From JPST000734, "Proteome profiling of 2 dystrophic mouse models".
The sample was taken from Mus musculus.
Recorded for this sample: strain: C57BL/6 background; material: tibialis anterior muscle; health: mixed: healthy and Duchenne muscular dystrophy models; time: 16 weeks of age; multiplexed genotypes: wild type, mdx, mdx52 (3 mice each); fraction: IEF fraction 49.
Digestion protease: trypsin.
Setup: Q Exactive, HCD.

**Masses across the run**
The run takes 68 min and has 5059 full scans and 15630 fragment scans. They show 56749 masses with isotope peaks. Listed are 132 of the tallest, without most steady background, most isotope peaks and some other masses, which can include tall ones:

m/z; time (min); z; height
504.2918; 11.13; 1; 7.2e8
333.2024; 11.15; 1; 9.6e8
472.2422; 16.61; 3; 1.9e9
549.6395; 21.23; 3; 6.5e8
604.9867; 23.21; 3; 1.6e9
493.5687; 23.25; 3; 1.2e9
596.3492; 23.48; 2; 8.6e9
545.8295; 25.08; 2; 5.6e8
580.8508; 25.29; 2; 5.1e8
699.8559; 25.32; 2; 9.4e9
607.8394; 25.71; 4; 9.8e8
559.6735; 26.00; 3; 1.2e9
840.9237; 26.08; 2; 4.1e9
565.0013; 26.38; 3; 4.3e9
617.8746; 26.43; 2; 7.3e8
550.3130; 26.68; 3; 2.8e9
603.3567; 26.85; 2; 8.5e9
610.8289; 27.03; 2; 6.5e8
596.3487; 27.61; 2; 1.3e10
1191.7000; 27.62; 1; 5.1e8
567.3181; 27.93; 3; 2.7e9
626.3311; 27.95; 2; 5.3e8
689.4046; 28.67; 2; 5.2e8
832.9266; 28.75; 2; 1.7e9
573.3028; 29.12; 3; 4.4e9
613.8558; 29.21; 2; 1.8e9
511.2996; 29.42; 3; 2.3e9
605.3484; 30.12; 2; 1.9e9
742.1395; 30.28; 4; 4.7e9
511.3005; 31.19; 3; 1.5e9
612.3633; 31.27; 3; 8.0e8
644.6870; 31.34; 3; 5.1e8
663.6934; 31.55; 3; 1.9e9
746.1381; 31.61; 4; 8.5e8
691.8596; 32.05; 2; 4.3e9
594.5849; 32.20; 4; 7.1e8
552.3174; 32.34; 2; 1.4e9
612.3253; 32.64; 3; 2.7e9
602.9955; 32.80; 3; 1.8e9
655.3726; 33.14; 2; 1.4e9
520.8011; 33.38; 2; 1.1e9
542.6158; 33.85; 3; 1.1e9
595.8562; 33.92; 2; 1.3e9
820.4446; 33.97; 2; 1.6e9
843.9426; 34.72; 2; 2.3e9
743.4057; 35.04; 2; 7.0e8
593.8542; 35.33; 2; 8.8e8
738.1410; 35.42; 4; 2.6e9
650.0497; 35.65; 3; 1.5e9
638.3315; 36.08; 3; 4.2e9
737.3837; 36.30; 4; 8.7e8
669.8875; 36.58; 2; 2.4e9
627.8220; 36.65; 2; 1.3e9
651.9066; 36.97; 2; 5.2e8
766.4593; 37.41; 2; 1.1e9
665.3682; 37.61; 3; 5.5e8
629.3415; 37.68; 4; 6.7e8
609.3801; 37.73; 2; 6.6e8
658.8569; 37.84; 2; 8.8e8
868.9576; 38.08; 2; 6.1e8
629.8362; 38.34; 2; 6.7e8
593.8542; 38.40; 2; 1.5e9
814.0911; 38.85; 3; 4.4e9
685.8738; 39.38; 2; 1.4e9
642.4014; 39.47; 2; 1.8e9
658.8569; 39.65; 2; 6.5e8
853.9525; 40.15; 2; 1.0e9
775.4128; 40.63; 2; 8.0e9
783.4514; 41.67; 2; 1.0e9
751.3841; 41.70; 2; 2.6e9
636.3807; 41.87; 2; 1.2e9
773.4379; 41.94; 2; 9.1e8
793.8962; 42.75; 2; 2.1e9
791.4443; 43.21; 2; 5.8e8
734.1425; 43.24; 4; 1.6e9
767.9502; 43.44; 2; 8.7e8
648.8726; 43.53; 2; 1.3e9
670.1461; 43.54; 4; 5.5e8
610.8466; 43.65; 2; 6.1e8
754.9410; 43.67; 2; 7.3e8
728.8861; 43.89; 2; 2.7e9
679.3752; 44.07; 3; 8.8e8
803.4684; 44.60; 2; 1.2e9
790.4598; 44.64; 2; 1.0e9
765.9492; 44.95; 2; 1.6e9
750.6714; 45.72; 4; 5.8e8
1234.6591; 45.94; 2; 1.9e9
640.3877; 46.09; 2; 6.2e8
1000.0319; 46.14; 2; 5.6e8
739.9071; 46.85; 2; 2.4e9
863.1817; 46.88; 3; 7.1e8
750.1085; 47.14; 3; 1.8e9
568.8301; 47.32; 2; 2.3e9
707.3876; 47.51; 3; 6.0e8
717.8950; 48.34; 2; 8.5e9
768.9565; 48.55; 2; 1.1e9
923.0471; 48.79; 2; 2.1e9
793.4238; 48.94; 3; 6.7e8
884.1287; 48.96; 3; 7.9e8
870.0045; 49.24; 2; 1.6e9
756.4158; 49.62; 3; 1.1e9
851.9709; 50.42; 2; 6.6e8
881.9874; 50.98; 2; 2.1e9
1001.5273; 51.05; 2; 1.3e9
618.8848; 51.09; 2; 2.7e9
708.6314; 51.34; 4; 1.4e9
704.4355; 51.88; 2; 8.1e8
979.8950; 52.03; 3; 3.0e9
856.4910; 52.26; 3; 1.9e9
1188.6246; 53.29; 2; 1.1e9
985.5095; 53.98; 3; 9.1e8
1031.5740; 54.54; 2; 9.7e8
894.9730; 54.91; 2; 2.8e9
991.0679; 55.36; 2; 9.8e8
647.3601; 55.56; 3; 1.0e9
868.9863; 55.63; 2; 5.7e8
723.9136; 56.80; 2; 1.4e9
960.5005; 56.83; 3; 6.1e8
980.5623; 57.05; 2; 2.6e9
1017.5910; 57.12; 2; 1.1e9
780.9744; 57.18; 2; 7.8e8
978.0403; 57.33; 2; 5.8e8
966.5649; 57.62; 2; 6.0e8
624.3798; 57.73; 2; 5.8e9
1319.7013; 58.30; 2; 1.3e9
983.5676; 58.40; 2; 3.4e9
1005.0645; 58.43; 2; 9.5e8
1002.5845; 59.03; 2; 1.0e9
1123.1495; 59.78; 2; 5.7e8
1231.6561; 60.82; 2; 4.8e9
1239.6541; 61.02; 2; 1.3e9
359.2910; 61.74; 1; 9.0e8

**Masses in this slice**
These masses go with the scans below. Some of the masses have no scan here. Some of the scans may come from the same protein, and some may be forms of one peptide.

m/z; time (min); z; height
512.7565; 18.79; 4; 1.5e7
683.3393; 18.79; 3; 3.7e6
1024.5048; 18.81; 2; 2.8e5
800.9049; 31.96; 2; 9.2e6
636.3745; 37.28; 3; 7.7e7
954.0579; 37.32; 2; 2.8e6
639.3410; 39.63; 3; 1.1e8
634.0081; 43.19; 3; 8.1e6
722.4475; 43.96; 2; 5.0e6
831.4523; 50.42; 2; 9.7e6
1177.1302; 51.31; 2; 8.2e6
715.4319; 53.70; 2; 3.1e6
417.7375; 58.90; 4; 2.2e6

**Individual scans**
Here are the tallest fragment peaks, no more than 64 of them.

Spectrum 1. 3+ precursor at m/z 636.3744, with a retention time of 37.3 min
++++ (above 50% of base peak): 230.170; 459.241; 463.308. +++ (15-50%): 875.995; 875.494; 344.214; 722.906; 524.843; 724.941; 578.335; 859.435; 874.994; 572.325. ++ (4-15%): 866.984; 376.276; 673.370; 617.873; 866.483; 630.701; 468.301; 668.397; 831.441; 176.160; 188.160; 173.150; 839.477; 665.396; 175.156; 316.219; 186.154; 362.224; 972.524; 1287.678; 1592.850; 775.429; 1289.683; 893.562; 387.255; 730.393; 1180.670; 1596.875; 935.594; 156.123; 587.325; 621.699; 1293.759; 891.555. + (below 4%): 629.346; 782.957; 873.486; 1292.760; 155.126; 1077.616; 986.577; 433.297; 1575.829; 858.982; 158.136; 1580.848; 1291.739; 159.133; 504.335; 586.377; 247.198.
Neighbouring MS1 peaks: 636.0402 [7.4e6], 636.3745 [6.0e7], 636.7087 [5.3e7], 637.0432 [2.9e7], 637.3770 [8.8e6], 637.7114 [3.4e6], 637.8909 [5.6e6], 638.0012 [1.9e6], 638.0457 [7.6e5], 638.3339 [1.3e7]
Suggested sequence: [+229.1629]-NDITGELK[+229.1629]DSK[+229.1629] (prob. 0.99)
Peak identities:
tag ion: 230.170
b2: 459.241
y2: 463.308
b1: 344.214
b9^2: 722.906
y5^2: 524.843
y9^2: 724.941
y3: 578.335
b6: 859.435
b3: 572.325
y1: 376.276
b4: 673.370
y7^2: 617.873
precursor-NH3^3: 630.701
y4^2: 468.301
y8^2: 668.397
a6: 831.441
b8^2: 665.396
a1: 316.219
b7: 972.524
b5: 730.393
y4: 935.594
LK[+229.1629]D internal: 586.377

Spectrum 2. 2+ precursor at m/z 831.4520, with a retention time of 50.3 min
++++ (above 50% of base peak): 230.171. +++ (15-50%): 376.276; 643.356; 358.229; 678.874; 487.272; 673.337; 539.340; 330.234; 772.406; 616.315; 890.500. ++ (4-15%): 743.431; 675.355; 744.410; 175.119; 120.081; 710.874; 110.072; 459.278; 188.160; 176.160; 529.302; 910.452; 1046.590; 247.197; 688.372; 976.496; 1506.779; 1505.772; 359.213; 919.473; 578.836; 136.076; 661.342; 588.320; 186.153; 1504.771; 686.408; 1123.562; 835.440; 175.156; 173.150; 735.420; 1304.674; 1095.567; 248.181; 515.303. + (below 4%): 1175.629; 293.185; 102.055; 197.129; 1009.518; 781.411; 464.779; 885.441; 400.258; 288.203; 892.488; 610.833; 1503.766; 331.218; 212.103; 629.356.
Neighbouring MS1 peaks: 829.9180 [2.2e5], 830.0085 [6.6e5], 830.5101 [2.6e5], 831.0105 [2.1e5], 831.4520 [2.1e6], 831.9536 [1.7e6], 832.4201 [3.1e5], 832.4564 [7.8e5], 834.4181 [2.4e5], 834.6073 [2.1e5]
Suggested sequence: [+229.1629]-QEEGVFGFYK[+229.1629] (prob. 0.99)
Peak identities:
tag ion: 230.171
y1: 376.276
b1: 358.229
b2: 487.272
b4: 673.337
y2: 539.340
a1: 330.234
b5: 772.406
b3: 616.315
y5: 890.500
y4: 743.431
a5: 744.410
imm. F: 120.081
a2: 459.278
y7: 1046.590
b7: 976.496
b6: 919.473
imm. Y: 136.076
y8^2: 588.320
y3: 686.408
b8: 1123.562
y9: 1304.674
a8: 1095.567
y8: 1175.629
imm. E: 102.055

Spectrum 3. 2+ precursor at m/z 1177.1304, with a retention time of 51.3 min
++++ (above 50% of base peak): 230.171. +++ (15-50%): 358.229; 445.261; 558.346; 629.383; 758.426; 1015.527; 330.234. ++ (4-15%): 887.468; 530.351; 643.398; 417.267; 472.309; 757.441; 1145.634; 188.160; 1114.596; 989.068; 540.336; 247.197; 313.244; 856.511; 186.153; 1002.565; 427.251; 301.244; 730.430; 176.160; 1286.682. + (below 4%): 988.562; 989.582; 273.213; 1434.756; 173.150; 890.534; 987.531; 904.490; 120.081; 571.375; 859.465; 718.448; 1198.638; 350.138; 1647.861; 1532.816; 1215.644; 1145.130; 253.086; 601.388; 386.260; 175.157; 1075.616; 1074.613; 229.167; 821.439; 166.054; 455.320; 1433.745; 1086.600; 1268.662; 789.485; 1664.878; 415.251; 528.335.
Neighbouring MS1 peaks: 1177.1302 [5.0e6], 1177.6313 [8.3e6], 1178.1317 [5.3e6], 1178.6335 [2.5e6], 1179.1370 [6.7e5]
Suggested sequence: [+229.1629]-QSLAEEQVTAFVNK[+229.1629]PSM[+15.9949] (prob. 0.98)
Peak identities:
tag ion: 230.171
b1: 358.229
b2: 445.261
b3: 558.346
b4: 629.383
b5: 758.426
b7: 1015.527
a1: 330.234
b6: 887.468
a3: 530.351
y4-CH4SO: 643.398
a2: 417.267
NK[+229.1629] internal: 472.309
y5-CH4SO: 757.441
b8: 1114.596
b3-H2O: 540.336
y6-CH4SO: 856.511
b14^2: 1002.565
b2-H2O: 427.251
a5: 730.430
b10: 1286.682
b11 isotope: 1434.756
a7: 987.531
imm. F: 120.081
VNK[+229.1629] internal: 571.375
FVNK[+229.1629] internal: 718.448
y3: 350.138
b12: 1532.816
b9: 1215.644
precursor-CH4SO^2: 1145.130
y2: 253.086
a4: 601.388
y8-CH4SO isotope: 1075.616
y8-CH4SO: 1074.613
y5: 821.439
y1: 166.054
K[+229.1629]P internal: 455.320
b11: 1433.745
a8: 1086.600
b10-H2O: 1268.662

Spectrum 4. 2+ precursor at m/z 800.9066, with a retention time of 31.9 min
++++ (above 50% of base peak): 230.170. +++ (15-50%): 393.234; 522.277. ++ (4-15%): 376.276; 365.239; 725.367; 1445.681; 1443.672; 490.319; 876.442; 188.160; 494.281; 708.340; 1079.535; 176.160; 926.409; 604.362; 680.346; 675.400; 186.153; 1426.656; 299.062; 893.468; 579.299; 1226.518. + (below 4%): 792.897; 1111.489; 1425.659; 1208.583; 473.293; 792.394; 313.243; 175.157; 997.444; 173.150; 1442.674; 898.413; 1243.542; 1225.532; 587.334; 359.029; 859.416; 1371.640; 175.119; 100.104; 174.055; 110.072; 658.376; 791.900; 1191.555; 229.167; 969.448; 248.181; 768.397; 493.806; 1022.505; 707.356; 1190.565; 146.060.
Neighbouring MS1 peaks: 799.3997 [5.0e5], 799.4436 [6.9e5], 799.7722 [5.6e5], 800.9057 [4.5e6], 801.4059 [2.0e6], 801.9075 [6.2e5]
Suggested sequence: [+229.1629]-YEGEW[+31.9898]ANNK[+229.1629] (prob. 0.90)
Peak identities:
tag ion: 230.170
b1: 393.234
b2: 522.277
y1: 376.276
a1: 365.239
y2: 490.319
y5-NH3: 876.442
a2: 494.281
b4: 708.340
y7: 1079.535
b5: 926.409
y3: 604.362
a4: 680.346
y4: 675.400
y5: 893.468
b3: 579.299
precursor-NH3^2 isotope: 792.897
b7: 1111.489
y8: 1208.583
y2-NH3: 473.293
precursor-NH3^2: 792.394
b6: 997.444
a5: 898.413
b8: 1225.532
y3-NH3: 587.334
y4-NH3: 658.376
precursor-H2O^2: 791.900
y8-NH3: 1191.555
a6: 969.448
y6: 1022.505
y8-H2O: 1190.565

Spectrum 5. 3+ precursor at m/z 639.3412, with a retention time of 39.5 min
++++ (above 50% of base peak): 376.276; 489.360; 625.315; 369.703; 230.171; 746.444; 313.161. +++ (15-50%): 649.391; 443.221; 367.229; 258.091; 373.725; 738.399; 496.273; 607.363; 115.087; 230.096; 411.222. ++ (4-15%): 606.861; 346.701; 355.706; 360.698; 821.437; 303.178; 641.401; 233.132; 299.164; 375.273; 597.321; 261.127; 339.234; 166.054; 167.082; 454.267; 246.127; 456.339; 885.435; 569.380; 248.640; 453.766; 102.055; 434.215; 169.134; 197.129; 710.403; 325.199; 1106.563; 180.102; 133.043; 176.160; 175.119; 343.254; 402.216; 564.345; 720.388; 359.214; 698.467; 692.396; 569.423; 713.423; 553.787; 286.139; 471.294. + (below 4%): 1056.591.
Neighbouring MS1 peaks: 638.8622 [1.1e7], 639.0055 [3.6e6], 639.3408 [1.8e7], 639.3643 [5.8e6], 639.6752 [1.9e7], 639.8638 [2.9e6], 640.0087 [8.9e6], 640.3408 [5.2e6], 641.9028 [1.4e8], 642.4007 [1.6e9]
Suggested sequence: [+229.1629]-HEELM[+15.9949]LGDPC[+57.0215]LK[+229.1629] (prob. 0.99)
Peak identities:
y1: 376.276
y2: 489.360
b3: 625.315
b4^2: 369.703
tag ion: 230.171
y4: 746.444
b3^2: 313.161
y3: 649.391
b5^2: 443.221
b1: 367.229
PC[+57.0215] internal: 258.091
y4^2: 373.725
b4: 738.399
b2: 496.273
PC[+57.0215]-CO internal: 230.096
b4-H2O^2: 360.698
b5-CH4SO: 821.437
LM[+15.9949]-CO internal: 233.132
a3: 597.321
LM[+15.9949] internal: 261.127
a1: 339.234
b5: 885.435
b2^2: 248.640
imm. E: 102.055
b5-H2O^2: 434.215
a4: 710.403
y3^2: 325.199
b8-CH4SO: 1106.563
imm. C(cam): 133.043
b4-H2O: 720.388
LGD internal: 286.139

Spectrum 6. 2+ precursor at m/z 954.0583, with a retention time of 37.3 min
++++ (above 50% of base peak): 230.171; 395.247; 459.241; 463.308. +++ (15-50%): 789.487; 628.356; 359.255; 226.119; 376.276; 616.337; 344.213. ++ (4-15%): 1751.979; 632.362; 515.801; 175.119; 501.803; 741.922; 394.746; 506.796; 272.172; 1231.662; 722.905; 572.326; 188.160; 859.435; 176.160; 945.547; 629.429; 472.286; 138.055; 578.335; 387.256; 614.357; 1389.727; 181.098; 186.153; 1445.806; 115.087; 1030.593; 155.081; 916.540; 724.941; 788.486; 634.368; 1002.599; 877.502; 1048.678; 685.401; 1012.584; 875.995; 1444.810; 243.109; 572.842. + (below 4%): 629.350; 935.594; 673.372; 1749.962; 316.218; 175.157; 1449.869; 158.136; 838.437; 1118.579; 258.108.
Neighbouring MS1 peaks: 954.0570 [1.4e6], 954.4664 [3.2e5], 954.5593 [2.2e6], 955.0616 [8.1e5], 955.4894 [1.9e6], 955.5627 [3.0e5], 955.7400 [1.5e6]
Same neutral mass as scan 1, in a different charge state and at about the same time. The peaks in common include that scan's b4, b6, b9^2, y1, y2, y3, y4 and y9^2.
Suggested sequence: [+229.1629]-NDITGELK[+229.1629]DSK[+229.1629] (prob. 0.99)
Peak identities:
tag ion: 230.171
b2: 459.241
y2: 463.308
y1: 376.276
b1: 344.213
b9^2: 722.905
b3: 572.326
b6: 859.435
precursor-NH3^2: 945.547
y3: 578.335
y9^2: 724.941
y5: 1048.678
b9: 1444.810
y4: 935.594
b4: 673.372
a1: 316.218

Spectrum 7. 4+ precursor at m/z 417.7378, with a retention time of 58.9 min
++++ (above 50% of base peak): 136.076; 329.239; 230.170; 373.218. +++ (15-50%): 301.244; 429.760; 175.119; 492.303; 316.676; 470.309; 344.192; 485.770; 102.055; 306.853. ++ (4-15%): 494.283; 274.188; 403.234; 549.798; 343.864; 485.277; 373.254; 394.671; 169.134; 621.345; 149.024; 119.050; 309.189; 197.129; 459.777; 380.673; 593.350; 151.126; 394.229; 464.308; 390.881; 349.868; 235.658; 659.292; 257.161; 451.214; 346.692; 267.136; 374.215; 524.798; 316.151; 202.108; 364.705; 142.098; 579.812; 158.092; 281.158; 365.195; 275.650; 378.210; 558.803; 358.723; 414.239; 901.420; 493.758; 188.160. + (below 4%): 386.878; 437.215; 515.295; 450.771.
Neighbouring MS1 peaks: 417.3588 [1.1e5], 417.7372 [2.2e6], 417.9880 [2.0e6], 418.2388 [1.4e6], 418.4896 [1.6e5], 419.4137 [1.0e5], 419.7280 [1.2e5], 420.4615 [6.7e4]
Suggested sequence: unassigned

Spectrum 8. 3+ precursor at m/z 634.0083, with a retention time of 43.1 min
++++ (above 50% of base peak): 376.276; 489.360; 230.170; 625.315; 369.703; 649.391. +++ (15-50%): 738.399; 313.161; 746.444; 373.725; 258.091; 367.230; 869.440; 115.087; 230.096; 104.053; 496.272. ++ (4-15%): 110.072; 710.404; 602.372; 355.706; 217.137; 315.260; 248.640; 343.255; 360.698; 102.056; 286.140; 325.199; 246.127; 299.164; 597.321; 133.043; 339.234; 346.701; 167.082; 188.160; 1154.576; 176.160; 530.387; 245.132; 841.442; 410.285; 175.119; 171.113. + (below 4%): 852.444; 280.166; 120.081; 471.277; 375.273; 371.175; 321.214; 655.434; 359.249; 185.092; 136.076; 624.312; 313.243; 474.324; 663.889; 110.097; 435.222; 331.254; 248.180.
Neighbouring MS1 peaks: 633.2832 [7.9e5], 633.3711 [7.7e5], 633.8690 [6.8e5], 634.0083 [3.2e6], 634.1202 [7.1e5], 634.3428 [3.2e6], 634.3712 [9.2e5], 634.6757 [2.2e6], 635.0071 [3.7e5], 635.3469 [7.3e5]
Against scan 5, this peptide measures about 16.00 Da lighter. Shared peaks include that scan's b4, b4^2, y1, y2, y3, y3^2, y4 and y4^2. Shifted by that mass, divided by the ion's charge: scan 5's b5 to 869.440, b5^2 to 435.222.
Suggested sequence: [+229.1629]-HEELMLGDPC[+57.0215]LK[+229.1629] (prob. 0.99)
Peak identities:
y1: 376.276
y2: 489.360
tag ion: 230.170
b3: 625.315
b4^2: 369.703
y3: 649.391
b4: 738.399
b3^2: 313.161
y4: 746.444
y4^2: 373.725
PC[+57.0215] internal: 258.091
b1: 367.230
b5: 869.440
PC[+57.0215]-CO internal: 230.096
imm. M: 104.053
b2: 496.272
imm. H: 110.072
a4: 710.404
LM-CO internal: 217.137
b2^2: 248.640
b4-H2O^2: 360.698
imm. E: 102.056
LGD internal: 286.140
y3^2: 325.199
a3: 597.321
imm. C(cam): 133.043
a1: 339.234
b8: 1154.576
LM internal: 245.132
a5: 841.442
LG internal: 171.113
PC[+57.0215]L internal: 371.175
y1-NH3: 359.249
b5^2: 435.222

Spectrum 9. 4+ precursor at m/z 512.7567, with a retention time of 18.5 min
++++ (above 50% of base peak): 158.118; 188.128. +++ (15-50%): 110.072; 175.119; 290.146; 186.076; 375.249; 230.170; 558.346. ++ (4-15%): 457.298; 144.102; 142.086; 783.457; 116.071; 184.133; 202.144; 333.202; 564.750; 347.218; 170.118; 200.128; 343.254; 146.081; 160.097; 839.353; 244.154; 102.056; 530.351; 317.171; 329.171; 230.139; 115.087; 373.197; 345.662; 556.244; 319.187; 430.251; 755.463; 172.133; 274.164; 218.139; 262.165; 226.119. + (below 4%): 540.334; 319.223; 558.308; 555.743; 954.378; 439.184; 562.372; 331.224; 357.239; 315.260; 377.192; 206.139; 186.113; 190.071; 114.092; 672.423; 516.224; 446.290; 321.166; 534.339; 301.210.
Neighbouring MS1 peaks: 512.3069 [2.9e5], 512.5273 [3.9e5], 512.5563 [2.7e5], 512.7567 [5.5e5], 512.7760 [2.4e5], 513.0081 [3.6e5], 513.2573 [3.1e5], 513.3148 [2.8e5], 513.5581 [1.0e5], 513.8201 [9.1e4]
Suggested sequence: [+229.1629]-LNTPQHPPEDREDDR (prob. 0.99)
Peak identities:
imm. H: 110.072
y1: 175.119
y2: 290.146
tag ion: 230.170
b3: 558.346
b2: 457.298
b5: 783.457
y9^2: 564.750
b1: 343.254
imm. E: 102.056
a3: 530.351
y5^2: 345.662
a5: 755.463
b3-H2O: 540.334
y9-H2O^2: 555.743
PPED internal: 439.184
a1: 315.260
y8^2: 516.224

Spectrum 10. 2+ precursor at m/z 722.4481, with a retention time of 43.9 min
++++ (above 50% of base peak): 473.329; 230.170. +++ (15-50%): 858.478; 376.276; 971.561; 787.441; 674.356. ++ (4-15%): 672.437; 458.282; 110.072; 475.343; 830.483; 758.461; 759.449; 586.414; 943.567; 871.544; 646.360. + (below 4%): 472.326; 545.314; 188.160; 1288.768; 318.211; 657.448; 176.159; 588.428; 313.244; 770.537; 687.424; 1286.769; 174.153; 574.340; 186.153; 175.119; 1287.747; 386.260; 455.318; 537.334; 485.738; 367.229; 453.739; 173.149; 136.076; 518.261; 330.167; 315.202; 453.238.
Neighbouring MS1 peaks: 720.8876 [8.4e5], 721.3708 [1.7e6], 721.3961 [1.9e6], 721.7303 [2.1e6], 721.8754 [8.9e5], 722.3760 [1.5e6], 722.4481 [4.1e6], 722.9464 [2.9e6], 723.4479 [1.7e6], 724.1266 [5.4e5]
Suggested sequence: [+229.1629]-K[+100.0160]SELAIPK[+229.1629] (prob. 0.90)
Peak identities:
y2: 473.329
tag ion: 230.170
b5: 858.478
y1: 376.276
b6: 971.561
b4: 787.441
b3: 674.356
b1: 458.282
a5: 830.483
a4: 759.449
y3: 586.414
a6: 943.567
a3: 646.360
b2: 545.314
y4: 657.448
y5: 770.537
y2-H2O: 455.318
SEL internal: 330.167

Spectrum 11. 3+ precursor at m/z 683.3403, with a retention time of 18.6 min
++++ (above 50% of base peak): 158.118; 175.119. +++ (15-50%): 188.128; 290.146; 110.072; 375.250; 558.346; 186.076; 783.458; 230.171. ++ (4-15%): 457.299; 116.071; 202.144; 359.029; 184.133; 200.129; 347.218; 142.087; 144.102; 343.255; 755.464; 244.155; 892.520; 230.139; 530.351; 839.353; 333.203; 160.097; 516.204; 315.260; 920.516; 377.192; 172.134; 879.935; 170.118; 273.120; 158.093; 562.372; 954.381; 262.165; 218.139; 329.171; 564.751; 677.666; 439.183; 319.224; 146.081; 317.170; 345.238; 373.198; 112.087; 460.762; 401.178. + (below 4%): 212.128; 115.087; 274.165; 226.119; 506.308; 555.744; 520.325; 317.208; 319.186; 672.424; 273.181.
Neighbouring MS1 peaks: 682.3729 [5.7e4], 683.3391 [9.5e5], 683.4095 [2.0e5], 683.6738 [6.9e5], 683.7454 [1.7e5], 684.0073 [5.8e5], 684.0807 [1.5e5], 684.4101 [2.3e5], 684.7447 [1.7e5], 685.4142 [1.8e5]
The same neutral mass as scan 9, at another charge and at about the same time. The peaks in common include that scan's b1, b2, b3, b5, y1, y2 and y9^2.
Suggested sequence: [+229.1629]-LNTPQHPPEDREDDR (prob. 0.99)
Peak identities:
y1: 175.119
y2: 290.146
imm. H: 110.072
b3: 558.346
b5: 783.458
tag ion: 230.171
b2: 457.299
b1: 343.255
a5: 755.464
a6: 892.520
a3: 530.351
y4-H2O: 516.204
a1: 315.260
b6: 920.516
b13^2: 879.935
y2-NH3: 273.120
y1-NH3: 158.093
y9^2: 564.751
precursor-NH3^3: 677.666
PPED internal: 439.183
imm. R-NH3: 112.087
b6^2: 460.762
EDR internal: 401.178
y9-H2O^2: 555.744

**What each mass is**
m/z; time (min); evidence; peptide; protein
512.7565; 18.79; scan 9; [+229.1629]-LNTPQHPPEDREDDR; Jph1
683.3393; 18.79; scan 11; [+229.1629]-LNTPQHPPEDREDDR; Jph1
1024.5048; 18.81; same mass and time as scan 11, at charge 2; [+229.1629]-LNTPQHPPEDREDDR; Jph1
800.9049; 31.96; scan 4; [+229.1629]-YEGEW[+31.9898]ANNK[+229.1629]; Jph1
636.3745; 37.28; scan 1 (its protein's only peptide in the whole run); [+229.1629]-NDITGELK[+229.1629]DSK[+229.1629]; Nqo1 (rests on one peptide)
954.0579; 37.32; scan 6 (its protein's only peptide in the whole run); [+229.1629]-NDITGELK[+229.1629]DSK[+229.1629]; Nqo1 (rests on one peptide)
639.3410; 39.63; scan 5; [+229.1629]-HEELM[+15.9949]LGDPC[+57.0215]LK[+229.1629]; Eprs1
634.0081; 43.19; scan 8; [+229.1629]-HEELMLGDPC[+57.0215]LK[+229.1629]; Eprs1
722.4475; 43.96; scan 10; [+229.1629]-K[+100.0160]SELAIPK[+229.1629]; Jph1
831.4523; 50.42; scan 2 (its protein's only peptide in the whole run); [+229.1629]-QEEGVFGFYK[+229.1629]; Slc25a46 (rests on one peptide)
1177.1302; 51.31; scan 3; [+229.1629]-QSLAEEQVTAFVNK[+229.1629]PSM[+15.9949]; Jph1
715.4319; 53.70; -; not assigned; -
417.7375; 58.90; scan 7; not assigned; -

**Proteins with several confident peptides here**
- Scans 3, 4, 9, 10 and 11: 4 peptides of Junctophilin-1 (Jph1, Q9ET80). These scans cover residues 304-312, 500-516, 556-570 and 610-617 of its 660 residues.